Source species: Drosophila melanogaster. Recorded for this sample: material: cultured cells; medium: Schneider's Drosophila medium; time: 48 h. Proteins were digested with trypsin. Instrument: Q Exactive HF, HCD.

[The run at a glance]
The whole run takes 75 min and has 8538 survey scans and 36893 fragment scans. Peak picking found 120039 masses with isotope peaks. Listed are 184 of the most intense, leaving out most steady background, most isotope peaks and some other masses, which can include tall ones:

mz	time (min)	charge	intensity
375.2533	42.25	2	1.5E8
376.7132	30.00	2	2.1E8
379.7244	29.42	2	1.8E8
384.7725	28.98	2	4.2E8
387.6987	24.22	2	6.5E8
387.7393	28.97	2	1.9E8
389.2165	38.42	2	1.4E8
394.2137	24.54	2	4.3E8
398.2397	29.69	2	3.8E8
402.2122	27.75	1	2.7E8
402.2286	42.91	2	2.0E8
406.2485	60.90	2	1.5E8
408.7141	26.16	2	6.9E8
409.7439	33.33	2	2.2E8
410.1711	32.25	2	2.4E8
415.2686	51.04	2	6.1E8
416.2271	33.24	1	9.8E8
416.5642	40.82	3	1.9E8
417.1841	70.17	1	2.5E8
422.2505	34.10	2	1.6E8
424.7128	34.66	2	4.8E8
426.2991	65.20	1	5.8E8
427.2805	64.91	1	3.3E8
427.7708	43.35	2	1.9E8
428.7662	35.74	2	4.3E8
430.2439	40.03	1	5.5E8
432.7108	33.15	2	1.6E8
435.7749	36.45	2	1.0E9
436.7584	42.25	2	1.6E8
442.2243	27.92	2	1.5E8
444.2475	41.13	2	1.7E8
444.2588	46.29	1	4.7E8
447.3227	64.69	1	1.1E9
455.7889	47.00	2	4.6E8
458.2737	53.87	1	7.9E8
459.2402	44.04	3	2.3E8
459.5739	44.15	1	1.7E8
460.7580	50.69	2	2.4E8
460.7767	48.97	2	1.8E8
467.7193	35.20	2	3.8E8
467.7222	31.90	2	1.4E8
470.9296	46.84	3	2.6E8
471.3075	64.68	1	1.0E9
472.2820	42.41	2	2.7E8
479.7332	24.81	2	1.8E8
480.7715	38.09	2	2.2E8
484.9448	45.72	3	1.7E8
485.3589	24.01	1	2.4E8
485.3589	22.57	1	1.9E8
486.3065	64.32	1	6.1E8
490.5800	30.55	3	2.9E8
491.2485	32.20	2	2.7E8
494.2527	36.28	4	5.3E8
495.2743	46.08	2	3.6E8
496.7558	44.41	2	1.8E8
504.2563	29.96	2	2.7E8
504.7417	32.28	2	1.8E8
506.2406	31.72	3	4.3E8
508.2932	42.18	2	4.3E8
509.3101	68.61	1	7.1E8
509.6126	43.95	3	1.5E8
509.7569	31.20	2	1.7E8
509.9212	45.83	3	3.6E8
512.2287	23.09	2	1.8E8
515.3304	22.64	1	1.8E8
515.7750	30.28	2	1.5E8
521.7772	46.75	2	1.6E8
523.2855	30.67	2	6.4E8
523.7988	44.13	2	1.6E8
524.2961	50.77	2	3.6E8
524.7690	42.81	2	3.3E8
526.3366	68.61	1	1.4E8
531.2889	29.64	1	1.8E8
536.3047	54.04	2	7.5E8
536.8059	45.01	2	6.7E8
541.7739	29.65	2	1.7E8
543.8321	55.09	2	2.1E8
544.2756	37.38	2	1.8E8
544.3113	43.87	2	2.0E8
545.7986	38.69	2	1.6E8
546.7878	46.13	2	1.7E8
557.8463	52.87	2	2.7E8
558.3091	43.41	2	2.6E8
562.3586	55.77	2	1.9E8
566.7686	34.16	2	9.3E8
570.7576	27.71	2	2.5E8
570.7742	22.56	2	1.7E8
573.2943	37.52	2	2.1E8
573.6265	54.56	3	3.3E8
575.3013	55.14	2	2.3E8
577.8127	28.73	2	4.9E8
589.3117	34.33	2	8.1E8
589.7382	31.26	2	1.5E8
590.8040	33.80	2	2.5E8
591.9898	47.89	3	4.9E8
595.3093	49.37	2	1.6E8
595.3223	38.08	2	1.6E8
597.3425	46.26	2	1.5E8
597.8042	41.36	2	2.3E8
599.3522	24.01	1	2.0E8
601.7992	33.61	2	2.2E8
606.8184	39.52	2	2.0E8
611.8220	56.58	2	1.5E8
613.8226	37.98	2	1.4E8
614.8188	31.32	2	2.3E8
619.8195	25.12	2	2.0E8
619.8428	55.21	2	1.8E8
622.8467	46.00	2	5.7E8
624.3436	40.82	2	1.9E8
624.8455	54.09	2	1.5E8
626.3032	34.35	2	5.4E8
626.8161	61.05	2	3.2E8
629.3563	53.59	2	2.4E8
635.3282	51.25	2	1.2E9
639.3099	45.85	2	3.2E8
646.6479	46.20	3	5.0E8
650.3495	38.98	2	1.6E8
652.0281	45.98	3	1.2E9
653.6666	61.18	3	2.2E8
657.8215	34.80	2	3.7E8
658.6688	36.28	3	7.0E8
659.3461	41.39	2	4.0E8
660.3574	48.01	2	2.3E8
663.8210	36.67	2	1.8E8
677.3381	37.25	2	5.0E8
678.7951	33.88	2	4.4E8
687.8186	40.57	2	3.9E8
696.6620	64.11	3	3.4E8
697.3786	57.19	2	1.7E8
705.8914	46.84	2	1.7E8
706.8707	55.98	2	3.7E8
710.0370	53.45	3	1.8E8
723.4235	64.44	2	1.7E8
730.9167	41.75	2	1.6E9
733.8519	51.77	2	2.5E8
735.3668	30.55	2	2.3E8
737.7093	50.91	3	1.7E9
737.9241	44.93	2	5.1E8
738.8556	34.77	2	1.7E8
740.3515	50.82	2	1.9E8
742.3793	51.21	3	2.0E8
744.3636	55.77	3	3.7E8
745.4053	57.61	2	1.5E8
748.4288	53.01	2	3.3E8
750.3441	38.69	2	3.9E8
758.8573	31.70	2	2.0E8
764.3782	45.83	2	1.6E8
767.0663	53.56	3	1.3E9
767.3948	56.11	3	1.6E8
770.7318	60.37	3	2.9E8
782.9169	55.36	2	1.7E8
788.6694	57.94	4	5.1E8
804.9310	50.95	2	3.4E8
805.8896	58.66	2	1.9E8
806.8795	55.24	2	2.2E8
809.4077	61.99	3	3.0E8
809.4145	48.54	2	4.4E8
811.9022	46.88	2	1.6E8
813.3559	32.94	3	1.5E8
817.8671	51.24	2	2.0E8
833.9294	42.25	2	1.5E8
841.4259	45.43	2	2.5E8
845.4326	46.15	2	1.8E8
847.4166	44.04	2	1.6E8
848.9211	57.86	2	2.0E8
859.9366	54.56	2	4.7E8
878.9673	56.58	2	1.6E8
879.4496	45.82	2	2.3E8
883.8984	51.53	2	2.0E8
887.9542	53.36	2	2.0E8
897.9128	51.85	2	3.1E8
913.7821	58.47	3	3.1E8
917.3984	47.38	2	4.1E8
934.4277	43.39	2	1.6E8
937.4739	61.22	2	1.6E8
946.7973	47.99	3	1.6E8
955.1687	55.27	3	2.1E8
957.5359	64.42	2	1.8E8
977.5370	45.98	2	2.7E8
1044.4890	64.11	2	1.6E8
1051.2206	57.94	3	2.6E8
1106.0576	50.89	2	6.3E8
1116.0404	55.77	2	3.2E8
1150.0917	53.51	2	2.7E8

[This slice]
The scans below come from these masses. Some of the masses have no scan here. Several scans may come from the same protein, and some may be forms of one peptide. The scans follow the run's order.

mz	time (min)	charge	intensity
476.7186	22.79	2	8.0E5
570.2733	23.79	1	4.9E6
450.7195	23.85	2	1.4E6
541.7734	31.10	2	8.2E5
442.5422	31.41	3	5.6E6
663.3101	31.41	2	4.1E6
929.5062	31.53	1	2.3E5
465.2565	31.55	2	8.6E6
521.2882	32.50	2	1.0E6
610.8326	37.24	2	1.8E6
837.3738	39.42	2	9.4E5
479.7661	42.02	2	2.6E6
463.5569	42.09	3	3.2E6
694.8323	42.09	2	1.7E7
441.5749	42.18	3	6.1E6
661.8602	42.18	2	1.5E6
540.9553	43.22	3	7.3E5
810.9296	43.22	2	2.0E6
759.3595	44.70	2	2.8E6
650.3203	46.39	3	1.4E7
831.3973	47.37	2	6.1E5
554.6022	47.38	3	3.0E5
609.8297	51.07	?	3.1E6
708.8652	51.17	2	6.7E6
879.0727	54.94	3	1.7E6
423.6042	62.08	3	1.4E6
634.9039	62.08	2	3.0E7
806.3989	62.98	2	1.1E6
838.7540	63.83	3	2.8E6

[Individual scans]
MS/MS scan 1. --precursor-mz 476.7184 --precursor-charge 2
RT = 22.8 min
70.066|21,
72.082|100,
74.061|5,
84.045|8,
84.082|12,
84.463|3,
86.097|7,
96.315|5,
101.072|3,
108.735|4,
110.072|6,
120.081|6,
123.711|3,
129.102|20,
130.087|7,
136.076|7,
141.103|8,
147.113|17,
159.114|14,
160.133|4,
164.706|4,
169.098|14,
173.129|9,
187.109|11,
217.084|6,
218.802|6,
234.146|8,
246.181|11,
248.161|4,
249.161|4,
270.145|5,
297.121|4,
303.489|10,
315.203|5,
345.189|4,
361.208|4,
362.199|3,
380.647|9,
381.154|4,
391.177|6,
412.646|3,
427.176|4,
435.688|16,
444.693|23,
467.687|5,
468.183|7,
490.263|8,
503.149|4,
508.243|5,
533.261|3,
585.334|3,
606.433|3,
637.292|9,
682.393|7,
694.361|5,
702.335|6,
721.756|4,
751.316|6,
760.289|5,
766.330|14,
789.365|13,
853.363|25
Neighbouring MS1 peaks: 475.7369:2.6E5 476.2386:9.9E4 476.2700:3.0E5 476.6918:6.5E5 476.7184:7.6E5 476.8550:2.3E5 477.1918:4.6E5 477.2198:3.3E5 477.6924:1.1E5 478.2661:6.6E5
Ions assigned: y_1 +K 147.113; y_2 +V 246.181; y_3 +D 361.208; y_4 +M(+15.99) 508.243; y_5 +E 637.292; y_6 +E 766.330; y_7 +S 853.363; b_2 +VS 187.109; y_1-H2O 129.102; y_1-NH3 130.087; y_6-CH4SO 702.335; y_7-CH4SO 789.365; b_2-H2O 169.098; a_2 159.114; internal SE 217.084; immonium V 72.082; immonium E-H2O 84.045; immonium K-NH3 84.082
Best candidate: VSEEM(+15.99)DVK
Certainty: 0.99
From: ATP-dependent RNA helicase DHX15 homolog (Dhx15, Q7K3M5)

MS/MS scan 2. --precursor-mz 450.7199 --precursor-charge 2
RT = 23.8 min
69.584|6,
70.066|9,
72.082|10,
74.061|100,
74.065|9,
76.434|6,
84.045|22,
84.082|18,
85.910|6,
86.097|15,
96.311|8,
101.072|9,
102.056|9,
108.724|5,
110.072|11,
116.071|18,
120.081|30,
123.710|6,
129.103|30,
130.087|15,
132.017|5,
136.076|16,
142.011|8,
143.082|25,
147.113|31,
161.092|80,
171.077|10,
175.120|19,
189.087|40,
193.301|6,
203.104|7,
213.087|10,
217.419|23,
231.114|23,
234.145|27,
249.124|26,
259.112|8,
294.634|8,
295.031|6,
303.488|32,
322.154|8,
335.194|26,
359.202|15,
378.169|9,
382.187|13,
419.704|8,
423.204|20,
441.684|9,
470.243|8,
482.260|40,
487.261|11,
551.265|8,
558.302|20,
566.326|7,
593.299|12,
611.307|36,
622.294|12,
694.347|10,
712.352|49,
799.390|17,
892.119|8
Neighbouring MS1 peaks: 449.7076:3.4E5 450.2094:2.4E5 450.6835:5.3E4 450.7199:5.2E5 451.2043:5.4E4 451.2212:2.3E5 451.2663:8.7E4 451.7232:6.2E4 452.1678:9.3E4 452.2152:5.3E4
Ions assigned: y_1 +K 147.113; y_2 +S 234.145; y_3 +T 335.194; y_4 +F 482.260; y_5 +E 611.307; y_6 +T 712.352; y_7 +S 799.390; b_2 +TS 189.087; y_1-H2O 129.103; y_1-NH3 130.087; y_5-H2O 593.299; y_6-H2O 694.347; b_2-H2O 171.077; a_1 74.061; a_2 161.092; internal FT-H2O 231.114; internal FT 249.124; internal TEF 378.169; immonium E-H2O 84.045; immonium K-NH3 84.082; immonium E 102.056; immonium F 120.081
Best candidate: TSTEFTSK
Certainty: 0.99
From: ATP-dependent RNA helicase DHX15 homolog (Dhx15, Q7K3M5)

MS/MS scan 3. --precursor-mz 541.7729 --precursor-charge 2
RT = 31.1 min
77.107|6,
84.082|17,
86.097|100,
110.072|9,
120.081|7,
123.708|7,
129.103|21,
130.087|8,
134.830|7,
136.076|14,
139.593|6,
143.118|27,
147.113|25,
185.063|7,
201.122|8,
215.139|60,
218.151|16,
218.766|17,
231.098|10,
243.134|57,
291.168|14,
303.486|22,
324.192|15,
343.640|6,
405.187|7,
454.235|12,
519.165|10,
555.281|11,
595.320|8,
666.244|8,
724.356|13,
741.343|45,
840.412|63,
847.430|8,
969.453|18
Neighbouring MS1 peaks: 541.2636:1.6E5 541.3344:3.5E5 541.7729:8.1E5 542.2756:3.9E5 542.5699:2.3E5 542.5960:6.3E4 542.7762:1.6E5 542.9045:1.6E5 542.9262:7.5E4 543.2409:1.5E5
Ions assigned: y_1 +K 147.113; y_3 +GS 291.168; y_4 +Y 454.235; y_5 +T 555.281; y_7 +GE 741.343; y_8 +V 840.412; y_9 +E 969.453; b_2 +IE 243.134; y_1-H2O 129.103; y_1-NH3 130.087; b_3-H2O 324.192; a_2 215.139; internal ET 231.098; immonium K-NH3 84.082; immonium L/I 86.097; immonium Y 136.076
Best candidate: IEVGETYGSK
Certainty: 0.99
From: ATP-dependent RNA helicase DHX15 homolog (Dhx15, Q7K3M5)

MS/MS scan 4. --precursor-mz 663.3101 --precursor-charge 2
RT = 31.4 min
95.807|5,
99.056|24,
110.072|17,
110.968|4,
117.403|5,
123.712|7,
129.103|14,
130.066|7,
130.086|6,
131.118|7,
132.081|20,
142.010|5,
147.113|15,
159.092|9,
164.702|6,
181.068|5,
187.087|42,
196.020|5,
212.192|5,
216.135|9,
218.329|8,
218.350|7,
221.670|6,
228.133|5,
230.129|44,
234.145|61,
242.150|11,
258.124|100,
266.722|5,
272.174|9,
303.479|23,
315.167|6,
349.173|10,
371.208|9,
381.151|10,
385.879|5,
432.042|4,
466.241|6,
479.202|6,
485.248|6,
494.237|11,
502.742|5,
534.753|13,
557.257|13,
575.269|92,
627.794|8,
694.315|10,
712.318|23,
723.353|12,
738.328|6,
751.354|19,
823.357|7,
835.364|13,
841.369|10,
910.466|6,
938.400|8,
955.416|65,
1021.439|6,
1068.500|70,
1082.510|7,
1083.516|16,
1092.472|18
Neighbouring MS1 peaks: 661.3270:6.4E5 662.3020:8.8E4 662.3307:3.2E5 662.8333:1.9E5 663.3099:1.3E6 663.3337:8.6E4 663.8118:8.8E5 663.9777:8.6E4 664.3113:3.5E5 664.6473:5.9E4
Ions assigned: y_1 +K 147.113; y_2 +S 234.145; y_3 +D 349.173; y_5 +PE 575.269; y_6 +H 712.318; y_7 +E 841.369; y_8 +N 955.416; y_9 +L 1068.500; y_9²⁺ 534.753; y_10²⁺ +W 627.794; b_2 +AW 258.124; b_3 +L 371.208; b_4 +N 485.248; b_6 +EH 751.354; b_9 +PED 1092.472; y_1-H2O 129.103; y_1-NH3 130.086; y_2-H2O 216.135; y_5-H2O 557.257; y_6-H2O 694.315; y_7-H2O 823.357; a_2 230.129; internal LN 228.133; internal NEH 381.151; internal LNEH 494.237; immonium H 110.072; immonium W 159.092
Best candidate: AWLNEHPEDSK
Certainty: 0.99
From: Uroporphyrinogen decarboxylase (Urod, Q9V595)

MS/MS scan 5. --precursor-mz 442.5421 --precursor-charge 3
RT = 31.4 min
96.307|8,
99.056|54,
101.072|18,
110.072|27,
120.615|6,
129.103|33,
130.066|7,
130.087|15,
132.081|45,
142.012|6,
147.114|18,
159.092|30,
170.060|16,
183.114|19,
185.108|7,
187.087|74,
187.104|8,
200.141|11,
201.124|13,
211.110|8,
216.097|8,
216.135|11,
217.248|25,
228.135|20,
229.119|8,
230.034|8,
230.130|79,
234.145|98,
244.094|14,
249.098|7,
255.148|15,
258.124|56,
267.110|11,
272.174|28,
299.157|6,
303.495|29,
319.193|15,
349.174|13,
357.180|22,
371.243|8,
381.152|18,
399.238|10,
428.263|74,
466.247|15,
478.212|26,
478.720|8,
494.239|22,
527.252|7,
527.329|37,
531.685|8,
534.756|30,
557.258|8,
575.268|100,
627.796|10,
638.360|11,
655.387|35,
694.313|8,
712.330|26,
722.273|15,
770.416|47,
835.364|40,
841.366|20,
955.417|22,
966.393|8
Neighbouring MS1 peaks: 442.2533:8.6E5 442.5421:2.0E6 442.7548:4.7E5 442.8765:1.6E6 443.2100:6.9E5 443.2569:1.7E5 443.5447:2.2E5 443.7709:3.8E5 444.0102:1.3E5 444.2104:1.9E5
The same neutral mass as scan 4, in a different charge state and at about the same time. Shared peaks include scan 4's y_2, y_3, y_5, y_6, y_7, y_8, y_9²⁺ and y_10²⁺.
Ions assigned: y_1 +K 147.114; y_2 +S 234.145; y_3 +D 349.174; y_4 +E 478.212; y_5 +P 575.268; y_6 +H 712.330; y_7 +E 841.366; y_8 +N 955.417; y_9²⁺ +L 534.756; y_10²⁺ +W 627.796; b_2 +AW 258.124; y_1-H2O 129.103; y_1-NH3 130.087; y_2-H2O 216.135; y_5-H2O 557.258; y_6-H2O 694.313; a_2 230.130; internal LNE 357.180; internal NEH 381.152; internal LNEH 494.239; immonium H 110.072; immonium W 159.092
Best candidate: AWLNEHPEDSK
Certainty: 0.99
From: Uroporphyrinogen decarboxylase (Urod, Q9V595)

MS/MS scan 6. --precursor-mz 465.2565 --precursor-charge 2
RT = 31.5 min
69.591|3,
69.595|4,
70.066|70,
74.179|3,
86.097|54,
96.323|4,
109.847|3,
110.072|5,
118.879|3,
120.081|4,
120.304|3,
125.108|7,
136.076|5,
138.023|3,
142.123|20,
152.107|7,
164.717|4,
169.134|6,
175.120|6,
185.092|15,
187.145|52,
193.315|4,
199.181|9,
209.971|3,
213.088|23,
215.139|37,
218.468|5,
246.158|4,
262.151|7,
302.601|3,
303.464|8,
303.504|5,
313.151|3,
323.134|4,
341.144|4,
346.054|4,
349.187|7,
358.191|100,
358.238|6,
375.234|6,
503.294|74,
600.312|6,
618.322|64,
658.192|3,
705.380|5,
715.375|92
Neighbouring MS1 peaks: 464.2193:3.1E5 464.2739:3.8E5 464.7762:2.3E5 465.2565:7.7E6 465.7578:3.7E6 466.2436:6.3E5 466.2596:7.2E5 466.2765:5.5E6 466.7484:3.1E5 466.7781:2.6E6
Ions assigned: y_1 +R 175.120; y_2 +S 262.151; y_3 +L 375.234; y_5 +GA 503.294; y_6 +D 618.322; y_7 +P 715.375; y_7²⁺ 358.191; b_2 +LT 215.139; y_6-H2O 600.312; y_7-H2O²⁺ 349.187; a_2 187.145; internal PD-CO 185.092; internal PD 213.088; internal PDGA 341.144; immonium P 70.066; immonium L/I 86.097
Best candidate: LTPDGALSR
Certainty: 0.99
From: Uroporphyrinogen decarboxylase (Urod, Q9V595)

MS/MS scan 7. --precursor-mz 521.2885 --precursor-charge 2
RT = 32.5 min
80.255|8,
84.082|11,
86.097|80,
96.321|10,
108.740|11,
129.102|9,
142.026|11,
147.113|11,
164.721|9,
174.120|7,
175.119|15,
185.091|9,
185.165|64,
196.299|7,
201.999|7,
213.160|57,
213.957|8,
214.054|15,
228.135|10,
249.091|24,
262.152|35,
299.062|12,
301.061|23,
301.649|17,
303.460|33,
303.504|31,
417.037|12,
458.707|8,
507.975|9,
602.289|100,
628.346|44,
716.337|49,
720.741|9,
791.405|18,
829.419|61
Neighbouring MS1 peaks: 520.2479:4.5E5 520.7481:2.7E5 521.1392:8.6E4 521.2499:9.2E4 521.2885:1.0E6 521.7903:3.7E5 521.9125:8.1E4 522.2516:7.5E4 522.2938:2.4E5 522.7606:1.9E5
Ions assigned: y_1 +R 175.119; y_2 +S 262.152; y_5 +PQD 602.289; y_5²⁺ 301.649; y_6 +N 716.337; y_7 +L 829.419; b_2 +VL 213.160; a_2 185.165; internal LN 228.135; immonium L/I 86.097
Best candidate: VLLNPQDSR
Certainty: 0.99
From: Uroporphyrinogen-III synthase (Uros1, Q9W3B3)

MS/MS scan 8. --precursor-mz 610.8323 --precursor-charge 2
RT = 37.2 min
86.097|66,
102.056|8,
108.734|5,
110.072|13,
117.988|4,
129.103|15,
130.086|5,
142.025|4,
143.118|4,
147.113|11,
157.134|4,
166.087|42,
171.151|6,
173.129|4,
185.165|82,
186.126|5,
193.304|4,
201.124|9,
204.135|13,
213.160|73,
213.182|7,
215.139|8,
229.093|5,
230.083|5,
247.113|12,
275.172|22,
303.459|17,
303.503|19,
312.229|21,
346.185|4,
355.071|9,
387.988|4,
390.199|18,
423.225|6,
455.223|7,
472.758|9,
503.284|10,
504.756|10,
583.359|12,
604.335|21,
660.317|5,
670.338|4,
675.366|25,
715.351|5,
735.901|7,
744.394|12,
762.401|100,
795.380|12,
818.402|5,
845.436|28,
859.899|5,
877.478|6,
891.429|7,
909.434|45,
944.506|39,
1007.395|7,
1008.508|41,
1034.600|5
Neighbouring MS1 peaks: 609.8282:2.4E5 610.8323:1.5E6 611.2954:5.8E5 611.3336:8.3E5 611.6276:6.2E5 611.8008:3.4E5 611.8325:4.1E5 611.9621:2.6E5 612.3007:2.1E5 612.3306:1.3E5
Ions assigned: y_1 +K 147.113; y_2 +G 204.135; y_3 +A 275.172; y_4 +D 390.199; y_5 +L 503.284; y_6 +T 604.335; y_7 +A 675.366; y_8 +S 762.401; y_9 +M(+15.99) 909.434; y_9²⁺ 455.223; y_10 +V 1008.508; y_10²⁺ 504.756; b_2 +LV 213.160; b_3 +V 312.229; y_1-H2O 129.103; y_1-NH3 130.086; y_2-H2O 186.126; y_8-H2O 744.394; y_9-CH4SO 845.436; y_9-H2O 891.429; y_9-CH4SO²⁺ 423.225; y_10-CH4SO 944.506; y_10-CH4SO²⁺ 472.758; a_2 185.165; internal TL 215.139; internal VM(+15.99) 247.113; immonium L/I 86.097
Best candidate: LVVM(+15.99)SATLDAGK
Certainty: 0.99
From: ATP-dependent RNA helicase DHX15 homolog (Dhx15, Q7K3M5)

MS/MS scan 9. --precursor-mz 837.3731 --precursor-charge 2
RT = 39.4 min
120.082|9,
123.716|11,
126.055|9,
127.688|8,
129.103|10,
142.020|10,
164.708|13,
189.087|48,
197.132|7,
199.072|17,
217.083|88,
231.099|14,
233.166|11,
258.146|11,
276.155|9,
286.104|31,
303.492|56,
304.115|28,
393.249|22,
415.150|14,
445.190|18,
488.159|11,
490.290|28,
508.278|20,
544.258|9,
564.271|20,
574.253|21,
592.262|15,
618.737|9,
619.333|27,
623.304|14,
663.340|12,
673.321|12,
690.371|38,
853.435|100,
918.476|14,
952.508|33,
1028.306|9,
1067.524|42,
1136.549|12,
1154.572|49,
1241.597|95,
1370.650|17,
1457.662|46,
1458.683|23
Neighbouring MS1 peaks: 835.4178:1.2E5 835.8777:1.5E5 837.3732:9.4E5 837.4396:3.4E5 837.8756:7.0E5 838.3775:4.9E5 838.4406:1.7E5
Ions assigned: y_2 +EK 276.155; y_4 +TL 490.290; y_5 +E 619.333; y_6 +A 690.371; y_7 +Y 853.435; y_8 +V 952.508; y_9 +D 1067.524; y_10 +S 1154.572; y_11 +S 1241.597; y_12 +E 1370.650; y_13 +S 1457.662; b_2 +SE 217.083; b_3 +S 304.115; y_1-H2O 129.103; y_2-H2O 258.146; y_10-H2O 1136.549; b_2-H2O 199.072; b_3-H2O 286.104; b_4-H2O 415.150; a_2 189.087; internal ET 231.099
Best candidate: SESESSDVYAETLEK
Certainty: 0.99
From: Uroporphyrinogen-III synthase (Uros1, Q9W3B3)

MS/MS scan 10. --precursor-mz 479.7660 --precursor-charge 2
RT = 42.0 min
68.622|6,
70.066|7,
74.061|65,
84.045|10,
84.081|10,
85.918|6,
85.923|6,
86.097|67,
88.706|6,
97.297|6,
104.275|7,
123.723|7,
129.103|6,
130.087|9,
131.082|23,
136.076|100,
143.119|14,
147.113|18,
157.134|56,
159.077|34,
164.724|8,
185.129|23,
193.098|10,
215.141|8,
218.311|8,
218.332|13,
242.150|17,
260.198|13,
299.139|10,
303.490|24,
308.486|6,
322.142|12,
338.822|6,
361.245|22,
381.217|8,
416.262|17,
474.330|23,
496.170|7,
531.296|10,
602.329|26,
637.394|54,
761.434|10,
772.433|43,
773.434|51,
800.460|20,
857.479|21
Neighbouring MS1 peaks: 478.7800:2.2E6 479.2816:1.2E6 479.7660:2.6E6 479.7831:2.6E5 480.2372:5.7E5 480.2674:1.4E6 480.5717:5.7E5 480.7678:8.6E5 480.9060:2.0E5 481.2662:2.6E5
Ions assigned: y_1 +K 147.113; y_2 +I 260.198; y_3 +T 361.245; y_4 +L 474.330; y_5 +Y 637.394; y_6 +Y 800.460; y_7 +G 857.479; b_2 +TG 159.077; b_3 +Y 322.142; y_1-H2O 129.103; y_1-NH3 130.087; a_1 74.061; a_2 131.082; internal LT 215.141; immonium K-NH3 84.081; immonium L/I 86.097; immonium Y 136.076
Best candidate: TGYYLTIK
Certainty: 0.99
From: ATP-dependent RNA helicase DHX15 homolog (Dhx15, Q7K3M5)
Probable second peptide in the scan: ALGLADQLR (2+, m/z 478.78): b_2 185.129; b_3 242.150; y_3 416.262; y_5 602.329; y_7 772.433

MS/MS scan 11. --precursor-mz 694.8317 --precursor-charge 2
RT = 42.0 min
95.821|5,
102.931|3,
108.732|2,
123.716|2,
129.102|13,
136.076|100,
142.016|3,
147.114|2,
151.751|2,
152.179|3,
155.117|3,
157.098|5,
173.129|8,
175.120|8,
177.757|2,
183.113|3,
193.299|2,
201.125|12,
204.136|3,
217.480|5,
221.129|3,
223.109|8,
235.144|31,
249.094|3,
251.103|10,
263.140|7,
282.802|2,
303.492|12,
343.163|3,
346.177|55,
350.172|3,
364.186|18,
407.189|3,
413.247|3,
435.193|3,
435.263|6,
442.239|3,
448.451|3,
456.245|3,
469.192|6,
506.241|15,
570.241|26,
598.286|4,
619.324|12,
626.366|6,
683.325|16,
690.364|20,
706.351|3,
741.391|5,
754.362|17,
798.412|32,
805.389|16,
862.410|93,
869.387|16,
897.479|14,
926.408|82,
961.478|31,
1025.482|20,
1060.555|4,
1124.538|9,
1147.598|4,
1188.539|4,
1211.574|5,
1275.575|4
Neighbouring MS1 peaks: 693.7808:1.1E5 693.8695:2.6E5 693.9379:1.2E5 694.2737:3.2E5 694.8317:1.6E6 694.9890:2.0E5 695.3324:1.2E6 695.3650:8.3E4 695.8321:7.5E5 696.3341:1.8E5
Ions assigned: y_1 +R 175.120; y_3 +M(+15.99)M(+15.99) 469.192; y_4 +T 570.241; y_5 +I 683.325; y_6 +A 754.362; y_7 +D 869.387; y_7²⁺ 435.193; y_8 +G 926.408; y_9 +V 1025.482; y_10 +Y 1188.539; y_11 +S 1275.575; b_2 +LS 201.125; b_3 +Y 364.186; b_7 706.351; y_4-CH4SO 506.241; y_5-CH4SO 619.324; y_6-CH4SO 690.364; y_7-CH4SO 805.389; y_8-CH4SO 862.410; y_9-CH4SO 961.478; y_10-CH4SO 1124.538; y_11-CH4SO 1211.574; b_2-H2O 183.113; b_3-H2O 346.177; a_2 173.129; internal VG-CO 129.102; internal VG 157.098; internal SY-CO 223.109; internal YV-CO 235.144; internal TM(+15.99) 249.094; internal SY 251.103; internal YV 263.140; internal VGDA 343.163; internal SYV 350.172; immonium Y 136.076
Best candidate: LSYVGDAITM(+15.99)M(+15.99)R
Certainty: 0.99
From: Uroporphyrinogen decarboxylase (Urod, Q9V595)

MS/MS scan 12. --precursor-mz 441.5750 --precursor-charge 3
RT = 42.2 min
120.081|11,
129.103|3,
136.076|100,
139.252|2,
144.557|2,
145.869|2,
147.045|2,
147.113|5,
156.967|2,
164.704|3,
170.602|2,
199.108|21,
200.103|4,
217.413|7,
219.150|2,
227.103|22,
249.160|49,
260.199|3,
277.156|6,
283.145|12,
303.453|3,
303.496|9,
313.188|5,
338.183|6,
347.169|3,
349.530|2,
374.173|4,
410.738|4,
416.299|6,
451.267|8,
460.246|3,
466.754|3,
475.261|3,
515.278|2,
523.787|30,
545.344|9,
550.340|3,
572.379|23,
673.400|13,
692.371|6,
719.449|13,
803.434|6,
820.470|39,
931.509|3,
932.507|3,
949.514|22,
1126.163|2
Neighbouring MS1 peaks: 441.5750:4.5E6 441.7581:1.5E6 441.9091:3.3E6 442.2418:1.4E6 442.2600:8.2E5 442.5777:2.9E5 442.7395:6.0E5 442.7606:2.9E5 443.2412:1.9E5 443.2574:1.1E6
Ions assigned: y_1 +K 147.113; y_3 +LR 416.299; y_4 +E 545.344; y_5 +Q 673.400; y_6 +F 820.470; y_6²⁺ 410.738; y_7 +E 949.514; y_7²⁺ 475.261; y_8²⁺ +P 523.787; y_8³⁺ 349.530; b_2 +YL 277.156; y_1-H2O 129.103; y_7-H2O 931.509; y_8-NH3²⁺ 515.278; a_2 249.160; internal PE-CO 199.108; internal PE 227.103; internal PEF 374.173; immonium F 120.081; immonium Y 136.076; y_7-H2O M+1 932.507
Best candidate: YLPEFQELRK
Certainty: 0.99
From: Uroporphyrinogen decarboxylase (Urod, Q9V595)

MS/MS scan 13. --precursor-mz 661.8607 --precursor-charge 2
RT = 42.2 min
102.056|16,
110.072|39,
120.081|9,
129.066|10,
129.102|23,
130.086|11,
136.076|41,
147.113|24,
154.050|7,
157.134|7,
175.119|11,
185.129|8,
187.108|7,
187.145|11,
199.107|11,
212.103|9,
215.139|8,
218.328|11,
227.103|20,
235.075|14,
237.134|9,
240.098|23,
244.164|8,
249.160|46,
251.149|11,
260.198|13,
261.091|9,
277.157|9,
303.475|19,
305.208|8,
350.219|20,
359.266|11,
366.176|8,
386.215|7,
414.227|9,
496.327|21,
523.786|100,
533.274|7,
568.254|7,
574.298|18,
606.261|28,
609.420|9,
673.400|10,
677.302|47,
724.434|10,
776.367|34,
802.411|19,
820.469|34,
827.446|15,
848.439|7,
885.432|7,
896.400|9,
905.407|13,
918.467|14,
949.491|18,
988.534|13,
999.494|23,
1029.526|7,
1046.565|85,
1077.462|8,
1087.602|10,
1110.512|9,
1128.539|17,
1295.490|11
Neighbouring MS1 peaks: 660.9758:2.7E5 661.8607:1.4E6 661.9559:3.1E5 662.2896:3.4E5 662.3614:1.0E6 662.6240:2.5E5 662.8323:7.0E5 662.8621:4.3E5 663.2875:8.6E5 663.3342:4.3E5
Same neutral mass as scan 12, in a different charge state and at about the same time. Recurring here: that scan's b_2, y_1, y_5, y_6 and y_8²⁺.
Ions assigned: y_1 +K 147.113; y_5 673.400; y_6 +F 820.469; y_8 +PE 1046.565; y_8²⁺ 523.786; b_2 +YL 277.157; y_1-H2O 129.102; y_1-NH3 130.086; a_2 249.160; immonium E 102.056; immonium F 120.081; immonium Y 136.076
Best candidate: YLPEFQELRK
Certainty: 0.90
From: Uroporphyrinogen decarboxylase (Urod, Q9V595)

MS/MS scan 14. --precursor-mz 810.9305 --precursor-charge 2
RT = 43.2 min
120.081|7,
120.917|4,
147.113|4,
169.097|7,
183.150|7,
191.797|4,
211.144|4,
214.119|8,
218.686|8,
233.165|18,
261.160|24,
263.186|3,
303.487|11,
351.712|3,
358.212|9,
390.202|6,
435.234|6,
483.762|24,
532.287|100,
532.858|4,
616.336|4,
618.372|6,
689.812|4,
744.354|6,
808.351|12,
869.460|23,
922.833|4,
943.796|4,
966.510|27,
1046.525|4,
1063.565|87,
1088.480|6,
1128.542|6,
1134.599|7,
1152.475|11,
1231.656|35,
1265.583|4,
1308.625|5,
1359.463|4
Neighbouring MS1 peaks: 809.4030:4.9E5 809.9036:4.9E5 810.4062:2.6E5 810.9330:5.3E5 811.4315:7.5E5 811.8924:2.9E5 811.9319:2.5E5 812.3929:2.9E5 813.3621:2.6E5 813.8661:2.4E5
Ions assigned: y_9 869.460; y_9²⁺ 435.234; y_10 +P 966.510; y_10²⁺ 483.762; y_11 +P 1063.565; y_11²⁺ 532.287; y_12 +A 1134.599; y_13 +P 1231.656; y_13²⁺ 616.336; b_2 +IF 261.160; b_3 +E 390.202; a_2 233.165; internal PA 169.097; immonium F 120.081
Best candidate: IFEPAPPPNANGAIGR
Certainty: 0.90
From: ATP-dependent RNA helicase DHX15 homolog (Dhx15, Q7K3M5)

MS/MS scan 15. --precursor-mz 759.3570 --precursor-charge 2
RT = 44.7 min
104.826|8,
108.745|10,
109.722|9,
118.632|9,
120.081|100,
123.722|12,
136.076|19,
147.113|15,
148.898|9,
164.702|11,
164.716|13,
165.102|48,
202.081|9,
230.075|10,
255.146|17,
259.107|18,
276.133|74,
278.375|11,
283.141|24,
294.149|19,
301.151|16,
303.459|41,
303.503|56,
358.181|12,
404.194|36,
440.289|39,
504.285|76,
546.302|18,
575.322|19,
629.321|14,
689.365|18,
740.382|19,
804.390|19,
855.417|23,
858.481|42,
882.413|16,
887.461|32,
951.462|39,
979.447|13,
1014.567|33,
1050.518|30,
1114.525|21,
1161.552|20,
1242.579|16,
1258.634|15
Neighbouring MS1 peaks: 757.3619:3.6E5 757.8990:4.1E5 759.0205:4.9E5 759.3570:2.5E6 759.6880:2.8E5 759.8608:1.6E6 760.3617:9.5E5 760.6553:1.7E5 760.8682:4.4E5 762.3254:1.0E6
Ions assigned: y_1 +K 147.113; y_2 +M(+15.99) 294.149; y_4 +PL 504.285; y_5 +A 575.322; y_6 +N 689.365; y_7 +D 804.390; y_8 +F 951.462; y_9 +Y 1114.525; y_10 +Q 1242.579; b_2 +FQ 276.133; b_3 +Q 404.194; y_4-CH4SO 440.289; y_8-CH4SO 887.461; b_2-NH3 259.107; internal DN-CO 202.081; internal DN 230.075; internal NAP 283.141; internal PLM(+15.99) 358.181; immonium F 120.081; immonium Y 136.076
Best candidate: FQQYFDNAPLM(+15.99)K
Certainty: 0.99
From: ATP-dependent RNA helicase DHX15 homolog (Dhx15, Q7K3M5)

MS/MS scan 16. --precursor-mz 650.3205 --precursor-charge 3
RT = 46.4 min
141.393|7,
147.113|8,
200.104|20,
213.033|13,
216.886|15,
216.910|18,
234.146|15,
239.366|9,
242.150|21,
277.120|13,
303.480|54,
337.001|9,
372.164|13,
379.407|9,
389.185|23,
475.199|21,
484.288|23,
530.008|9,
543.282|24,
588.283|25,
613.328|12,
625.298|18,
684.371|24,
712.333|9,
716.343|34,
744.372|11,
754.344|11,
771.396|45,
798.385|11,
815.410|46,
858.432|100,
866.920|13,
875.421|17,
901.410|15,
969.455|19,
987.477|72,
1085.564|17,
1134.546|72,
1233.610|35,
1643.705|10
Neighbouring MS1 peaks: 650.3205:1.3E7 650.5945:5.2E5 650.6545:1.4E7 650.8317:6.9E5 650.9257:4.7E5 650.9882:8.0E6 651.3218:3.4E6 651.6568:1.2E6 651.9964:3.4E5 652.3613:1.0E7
Ions assigned: y_1 +K 147.113; y_2 +S 234.146; y_4 +HL 484.288; y_5 +E 613.328; y_6 +A 684.371; y_7 +S 771.396; y_8 +S 858.432; y_9 +E 987.477; y_10 +F 1134.546; y_11 +V 1233.610; y_15²⁺ 875.421; b_3 +AGA 200.104; b_5 +QM(+15.99) 475.199; b_6 +L 588.283; b_7 +Q 716.343; b_8 +V 815.410; y_9-H2O 969.455; y_15-NH3²⁺ 866.920; b_8-NH3 798.385; internal LQ 242.150; internal FE 277.120; internal QM(+15.99)L 389.185
Best candidate: AGAQM(+15.99)LQVFESSAEHLSK
Certainty: 0.99
From: Uroporphyrinogen decarboxylase (Urod, Q9V595)

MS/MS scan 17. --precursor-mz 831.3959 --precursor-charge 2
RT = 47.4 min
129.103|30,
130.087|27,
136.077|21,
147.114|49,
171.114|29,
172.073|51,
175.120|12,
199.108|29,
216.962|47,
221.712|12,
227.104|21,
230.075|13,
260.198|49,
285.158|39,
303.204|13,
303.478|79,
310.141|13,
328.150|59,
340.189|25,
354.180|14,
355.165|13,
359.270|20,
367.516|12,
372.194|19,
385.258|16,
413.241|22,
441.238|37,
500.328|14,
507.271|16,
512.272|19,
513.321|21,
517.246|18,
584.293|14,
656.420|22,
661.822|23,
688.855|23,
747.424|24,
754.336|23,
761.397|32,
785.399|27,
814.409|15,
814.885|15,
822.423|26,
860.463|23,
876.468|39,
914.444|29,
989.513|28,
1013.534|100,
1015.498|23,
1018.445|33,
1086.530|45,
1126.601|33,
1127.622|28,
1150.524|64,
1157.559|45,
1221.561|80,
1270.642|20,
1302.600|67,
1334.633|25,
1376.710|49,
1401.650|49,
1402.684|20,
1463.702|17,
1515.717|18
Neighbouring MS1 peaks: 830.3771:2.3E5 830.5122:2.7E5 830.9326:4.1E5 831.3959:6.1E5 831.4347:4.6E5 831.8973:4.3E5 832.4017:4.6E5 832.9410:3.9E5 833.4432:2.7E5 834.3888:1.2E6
Ions assigned: y_1 +R 175.120; y_3 +PL 385.258; y_4 +Q 513.321; y_6 +TM[+15.9949] 761.397; y_7 +V 860.463; y_8 +E 989.513; y_9 +C[+58.0055] 1150.524; y_10 +A 1221.561; y_11 +L 1334.633; y_12 +E 1463.702; b_2 +TP 199.108; b_3 +E 328.150; b_4 +L 441.238; b_5 +A 512.272; y_9-CH4SO 1086.530; y_10-CH4SO 1157.559; y_11-CH4SO 1270.642; b_3-H2O 310.141; a_2 171.114; a_4 413.241; internal PEL 340.189
Best candidate: TPELAC[+58.0055]EVTM[+15.9949]QPLR
Certainty: 0.90
From: Uroporphyrinogen decarboxylase (Urod, Q9V595)

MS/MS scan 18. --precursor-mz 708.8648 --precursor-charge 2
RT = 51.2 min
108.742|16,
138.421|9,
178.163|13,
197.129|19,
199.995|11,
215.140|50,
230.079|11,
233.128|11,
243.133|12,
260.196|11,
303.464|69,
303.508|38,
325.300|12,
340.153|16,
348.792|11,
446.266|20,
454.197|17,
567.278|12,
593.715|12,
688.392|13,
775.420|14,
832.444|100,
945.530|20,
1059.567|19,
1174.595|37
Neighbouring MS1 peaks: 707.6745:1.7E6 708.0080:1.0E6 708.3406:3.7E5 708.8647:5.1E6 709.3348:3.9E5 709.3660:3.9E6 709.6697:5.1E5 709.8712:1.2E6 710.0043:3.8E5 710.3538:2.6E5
Ions assigned: y_2 +LK 260.196; y_4 +GE 446.266; y_6 +EI 688.392; y_7 +S 775.420; y_8 +G 832.444; y_9 +L 945.530; y_10 +N 1059.567; y_11 +D 1174.595; b_2 +EI 243.133; b_3-H2O 340.153; b_4-H2O 454.197; b_5-H2O 567.278; a_2 215.140; internal DN 230.079
Best candidate: EIDNLGSEIGELK
Certainty: 0.99
From: ATP-dependent RNA helicase DHX15 homolog (Dhx15, Q7K3M5)

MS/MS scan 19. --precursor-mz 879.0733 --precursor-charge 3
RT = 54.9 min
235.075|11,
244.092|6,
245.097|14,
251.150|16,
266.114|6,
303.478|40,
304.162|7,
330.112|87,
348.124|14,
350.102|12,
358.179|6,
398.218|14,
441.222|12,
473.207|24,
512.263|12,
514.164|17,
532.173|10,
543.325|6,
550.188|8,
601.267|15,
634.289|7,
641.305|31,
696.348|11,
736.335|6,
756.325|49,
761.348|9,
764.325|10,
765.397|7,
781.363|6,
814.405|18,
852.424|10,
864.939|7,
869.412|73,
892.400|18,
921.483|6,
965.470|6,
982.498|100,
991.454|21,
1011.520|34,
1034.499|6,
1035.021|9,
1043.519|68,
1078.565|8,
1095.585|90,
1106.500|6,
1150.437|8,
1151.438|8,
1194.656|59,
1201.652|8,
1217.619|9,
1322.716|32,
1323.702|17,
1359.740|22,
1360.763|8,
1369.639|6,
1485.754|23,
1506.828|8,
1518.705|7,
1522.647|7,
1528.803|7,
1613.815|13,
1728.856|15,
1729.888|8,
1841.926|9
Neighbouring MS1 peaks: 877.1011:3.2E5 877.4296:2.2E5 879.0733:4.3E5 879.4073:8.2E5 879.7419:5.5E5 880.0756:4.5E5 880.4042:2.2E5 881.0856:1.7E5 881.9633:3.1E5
Ions assigned: y_2 +ER 304.162; y_3 +H 441.222; y_4 +A 512.263; y_5 +E 641.305; y_6 +D 756.325; y_7 +L 869.412; y_8 +L 982.498; y_9 +I 1095.585; y_10 +V 1194.656; y_11 +Q 1322.716; y_12 +Y 1485.754; y_13 +Q 1613.815; y_14 +D 1728.856; y_14²⁺ 864.939; y_15 +L 1841.926; y_15²⁺ 921.483; y_17²⁺ +PM(+15.99) 1043.519; b_3 +EAM(+15.99) 348.124; b_5 +SD 550.188; b_10 1150.437; y_8-NH3 965.470; y_9-NH3 1078.565; y_17-CH4SO²⁺ 1011.520; y_17-H2O²⁺ 1034.499; y_17-NH3²⁺ 1035.021; b_3-H2O 330.112; b_5-H2O 532.173; b_13-H2O 1522.647; internal M(+15.99)S 235.075; internal DQ 244.092; internal PM(+15.99) 245.097; internal M(+15.99)SD 350.102; internal PM(+15.99)L 358.179; internal DPM(+15.99)L 473.207; internal PM(+15.99)LDQ 601.267; b_10 M+1 1151.438
Best candidate: EAM(+15.99)SDPM(+15.99)LDQYQVILLDEAHER
Certainty: 0.99
From: ATP-dependent RNA helicase DHX15 homolog (Dhx15, Q7K3M5)

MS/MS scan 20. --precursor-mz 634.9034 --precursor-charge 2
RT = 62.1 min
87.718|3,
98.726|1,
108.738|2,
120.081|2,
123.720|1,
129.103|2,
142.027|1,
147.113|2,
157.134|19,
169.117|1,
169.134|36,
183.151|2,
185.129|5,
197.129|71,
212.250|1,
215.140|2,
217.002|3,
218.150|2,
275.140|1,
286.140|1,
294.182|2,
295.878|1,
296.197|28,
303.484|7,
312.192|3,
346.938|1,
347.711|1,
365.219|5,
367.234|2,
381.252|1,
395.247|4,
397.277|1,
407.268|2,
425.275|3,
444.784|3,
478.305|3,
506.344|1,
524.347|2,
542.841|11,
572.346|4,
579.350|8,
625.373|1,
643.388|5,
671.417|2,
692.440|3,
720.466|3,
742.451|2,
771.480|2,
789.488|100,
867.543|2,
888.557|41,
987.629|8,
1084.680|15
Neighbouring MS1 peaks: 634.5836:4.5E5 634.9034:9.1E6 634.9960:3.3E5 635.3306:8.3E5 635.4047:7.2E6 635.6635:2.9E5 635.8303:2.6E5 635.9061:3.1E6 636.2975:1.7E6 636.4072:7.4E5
Ions assigned: y_1 +K 147.113; y_2 +A 218.150; y_3 +F 365.219; y_4 +L 478.305; y_5 +T 579.350; y_6 +I 692.440; y_7 +P 789.488; y_7²⁺ 395.247; y_8 +V 888.557; y_8²⁺ 444.784; y_9 +V 987.629; y_10 +P 1084.680; y_10²⁺ 542.841; b_2 +AI 185.129; b_4 +PV 381.252; y_1-H2O 129.103; y_7-H2O 771.480; a_2 157.134; internal PV-CO 169.134; internal PV 197.129; internal IT 215.140; internal PIT-H2O 294.182; internal PVV 296.197; internal PIT 312.192; internal PITL 425.275; internal PITLF 572.346; immonium F 120.081
Best candidate: AIPVVPITLFAK
Certainty: 0.99
From: a variant or close relative of Uroporphyrinogen decarboxylase (Urod, Q9V595)

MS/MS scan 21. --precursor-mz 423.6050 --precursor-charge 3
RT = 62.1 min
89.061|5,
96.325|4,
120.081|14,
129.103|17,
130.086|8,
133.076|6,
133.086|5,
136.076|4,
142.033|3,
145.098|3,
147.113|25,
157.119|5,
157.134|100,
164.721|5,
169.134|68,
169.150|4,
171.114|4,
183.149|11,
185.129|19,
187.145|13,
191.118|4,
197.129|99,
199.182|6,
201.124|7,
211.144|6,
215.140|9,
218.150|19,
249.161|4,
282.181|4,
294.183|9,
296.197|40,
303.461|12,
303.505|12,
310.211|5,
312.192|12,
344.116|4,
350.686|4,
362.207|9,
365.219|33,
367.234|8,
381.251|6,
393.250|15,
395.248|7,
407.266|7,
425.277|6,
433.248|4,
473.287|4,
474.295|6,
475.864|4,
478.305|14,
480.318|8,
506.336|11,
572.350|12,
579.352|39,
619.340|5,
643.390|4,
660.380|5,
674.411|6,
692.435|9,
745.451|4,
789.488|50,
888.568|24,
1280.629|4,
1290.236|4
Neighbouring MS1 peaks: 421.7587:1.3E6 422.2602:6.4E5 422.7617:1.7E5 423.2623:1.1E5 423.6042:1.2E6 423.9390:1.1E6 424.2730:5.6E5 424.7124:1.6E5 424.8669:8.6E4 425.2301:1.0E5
The same neutral mass as scan 20, at another charge and at about the same time. The peaks in common include scan 20's y_1, y_2, y_3, y_4, y_5, y_6, y_7 and y_7²⁺.
Ions assigned: y_1 +K 147.113; y_2 +A 218.150; y_3 +F 365.219; y_4 +L 478.305; y_5 +T 579.352; y_6 +I 692.435; y_7 +P 789.488; y_7²⁺ 395.248; b_2 +AI 185.129; b_3 +P 282.181; b_4 +V 381.251; b_5 +V 480.318; y_1-H2O 129.103; y_1-NH3 130.086; y_2-NH3 201.124; a_2 157.134; internal PV-CO 169.134; internal IP-CO 183.149; internal IT-CO 187.145; internal PV 197.129; internal IP 211.144; internal IT 215.140; internal PIT-H2O 294.183; internal PVV 296.197; internal IPV 310.211; internal PIT 312.192; internal TLF 362.207; internal PVVP 393.250; internal PITL 425.277; internal TLFA 433.248; internal PVVPI 506.336; immonium F 120.081
Best candidate: AIPVVPITLFAK
Certainty: 0.99
From: a variant or close relative of Uroporphyrinogen decarboxylase (Urod, Q9V595)

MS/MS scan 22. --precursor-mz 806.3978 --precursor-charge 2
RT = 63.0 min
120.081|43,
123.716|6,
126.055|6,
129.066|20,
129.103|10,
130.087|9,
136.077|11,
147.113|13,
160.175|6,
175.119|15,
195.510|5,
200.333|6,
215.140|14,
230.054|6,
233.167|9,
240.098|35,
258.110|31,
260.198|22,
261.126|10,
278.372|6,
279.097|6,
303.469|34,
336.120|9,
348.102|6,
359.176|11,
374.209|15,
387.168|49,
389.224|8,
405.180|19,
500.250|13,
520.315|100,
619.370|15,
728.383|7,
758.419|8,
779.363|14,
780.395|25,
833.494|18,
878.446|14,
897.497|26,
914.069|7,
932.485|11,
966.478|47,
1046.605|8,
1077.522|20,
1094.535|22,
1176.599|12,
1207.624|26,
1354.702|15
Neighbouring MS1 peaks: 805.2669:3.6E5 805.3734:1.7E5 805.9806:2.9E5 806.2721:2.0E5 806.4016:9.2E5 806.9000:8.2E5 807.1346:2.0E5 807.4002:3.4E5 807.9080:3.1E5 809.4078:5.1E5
Ions assigned: y_1 +K 147.113; y_2 +L 260.198; y_4 +PY 520.315; y_6 +C[+58.0055]V 780.395; y_7 +W 966.478; y_8 +Q 1094.535; y_9 +L 1207.624; y_10 +F 1354.702; b_2 +EQ 258.110; b_3 +F 405.180; y_1-H2O 129.103; y_1-NH3 130.087; y_8-NH3 1077.522; b_2-H2O 240.098; b_3-H2O 387.168; b_4-H2O 500.250; internal PY 261.126; internal WC[+58.0055] 348.102; internal PYL 374.209; immonium F 120.081; immonium Y 136.077
Best candidate: EQFLQWC[+58.0055]VPYLK
Certainty: 0.90
From: Uroporphyrinogen decarboxylase (Urod, Q9V595)

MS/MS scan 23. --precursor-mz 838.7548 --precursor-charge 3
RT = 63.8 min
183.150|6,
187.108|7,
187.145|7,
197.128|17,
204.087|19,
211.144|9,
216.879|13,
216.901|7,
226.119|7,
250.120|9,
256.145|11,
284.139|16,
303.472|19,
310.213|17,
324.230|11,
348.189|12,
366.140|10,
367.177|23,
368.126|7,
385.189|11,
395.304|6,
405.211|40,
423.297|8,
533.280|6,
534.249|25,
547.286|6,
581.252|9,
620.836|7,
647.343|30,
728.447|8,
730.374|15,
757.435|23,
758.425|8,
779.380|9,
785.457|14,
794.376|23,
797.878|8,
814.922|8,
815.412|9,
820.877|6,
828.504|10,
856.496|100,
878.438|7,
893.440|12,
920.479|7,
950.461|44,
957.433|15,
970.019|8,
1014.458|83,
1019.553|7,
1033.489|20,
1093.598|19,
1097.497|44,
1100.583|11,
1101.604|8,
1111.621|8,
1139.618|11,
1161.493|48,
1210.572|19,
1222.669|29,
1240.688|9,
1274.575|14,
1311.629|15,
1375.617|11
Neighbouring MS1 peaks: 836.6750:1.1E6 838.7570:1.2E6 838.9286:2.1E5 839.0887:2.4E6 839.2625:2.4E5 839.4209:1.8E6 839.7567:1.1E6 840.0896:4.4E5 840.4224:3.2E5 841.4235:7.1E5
Ions assigned: y_4 348.189; y_5 +G 405.211; y_6 +E 534.249; y_7 +I 647.343; y_8 +M(+15.99) 794.376; y_9 +Y 957.433; y_10 +G 1014.458; y_11 +M(+15.99) 1161.493; y_11²⁺ 581.252; y_12 +L 1274.575; y_13 +T 1375.617; b_2 +VP 197.128; b_3 +L 310.213; b_4 +I 423.297; b_7 +GFT 728.447; b_8 +G 785.457; b_9 +A 856.496; b_11 +PW 1139.618; b_12 +T 1240.688; y_8-CH4SO 730.374; y_9-CH4SO 893.440; y_10-CH4SO 950.461; y_11-CH4SO 1097.497; y_12-CH4SO 1210.572; y_13-CH4SO 1311.629; y_15-H2O²⁺ 820.877; b_12-H2O 1222.669; a_4 395.304; a_9 828.504; internal PL-CO 183.150; internal PL 211.144; internal GAP 226.119; internal PW-CO 256.145; internal PW 284.139; internal PLI 324.230; internal PWT-H2O 367.177; internal M(+15.99)GY 368.126; internal PWT 385.189
Best candidate: VPLIGFTGAPWTLM(+15.99)GYM(+15.99)IEGGGSK
Certainty: 0.99
From: Uroporphyrinogen decarboxylase (Urod, Q9V595)

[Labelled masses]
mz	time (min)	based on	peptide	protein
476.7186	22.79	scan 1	VSEEM(+15.99)DVK	Dhx15
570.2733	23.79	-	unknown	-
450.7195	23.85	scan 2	TSTEFTSK	Dhx15
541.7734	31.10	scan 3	IEVGETYGSK	Dhx15
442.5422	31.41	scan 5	AWLNEHPEDSK	Urod
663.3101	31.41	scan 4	AWLNEHPEDSK	Urod
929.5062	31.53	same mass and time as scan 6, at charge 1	LTPDGALSR	Urod
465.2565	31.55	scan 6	LTPDGALSR	Urod
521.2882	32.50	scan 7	VLLNPQDSR	Uros1
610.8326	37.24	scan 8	LVVM(+15.99)SATLDAGK	Dhx15
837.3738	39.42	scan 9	SESESSDVYAETLEK	Uros1
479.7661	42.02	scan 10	TGYYLTIK	Dhx15
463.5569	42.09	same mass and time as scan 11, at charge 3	LSYVGDAITM(+15.99)M(+15.99)R	Urod
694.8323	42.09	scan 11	LSYVGDAITM(+15.99)M(+15.99)R	Urod
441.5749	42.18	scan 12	YLPEFQELRK	Urod
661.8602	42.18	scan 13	YLPEFQELRK	Urod
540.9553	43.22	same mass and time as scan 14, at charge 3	IFEPAPPPNANGAIGR	Dhx15
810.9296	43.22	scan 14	IFEPAPPPNANGAIGR	Dhx15
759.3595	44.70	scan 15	FQQYFDNAPLM(+15.99)K	Dhx15
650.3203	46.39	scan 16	AGAQM(+15.99)LQVFESSAEHLSK	Urod
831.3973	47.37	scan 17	TPELAC[+58.0055]EVTM[+15.9949]QPLR	Urod
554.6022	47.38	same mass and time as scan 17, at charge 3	TPELAC[+58.0055]EVTM[+15.9949]QPLR	Urod
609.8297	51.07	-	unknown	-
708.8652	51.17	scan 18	EIDNLGSEIGELK	Dhx15
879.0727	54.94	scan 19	EAM(+15.99)SDPM(+15.99)LDQYQVILLDEAHER	Dhx15
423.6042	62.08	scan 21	AIPVVPITLFAK	a variant or close relative of Urod
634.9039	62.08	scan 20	AIPVVPITLFAK	a variant or close relative of Urod
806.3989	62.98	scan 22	EQFLQWC[+58.0055]VPYLK	Urod
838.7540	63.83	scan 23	VPLIGFTGAPWTLM(+15.99)GYM(+15.99)IEGGGSK	Urod

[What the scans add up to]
- Scans 1, 2, 3, 8, 10, 14, 15, 18 and 19: 9 peptides of ATP-dependent RNA helicase DHX15 homolog (Dhx15, Q7K3M5). These scans cover residues 6-15, 138-145, 177-198, 221-244, 305-317, 333-348, 609-616 and 640-647 of its 729 residues.
- Scans 4, 5, 6, 11, 12, 13, 16, 17, 20, 21, 22 and 23: 9 peptides of Uroporphyrinogen decarboxylase (Urod, Q9V595) or of its close relatives.
- Scans 7 and 9: 2 peptides of Uroporphyrinogen-III synthase (Uros1, Q9W3B3). These scans cover residues 13-27 and 252-260 of its 277 residues.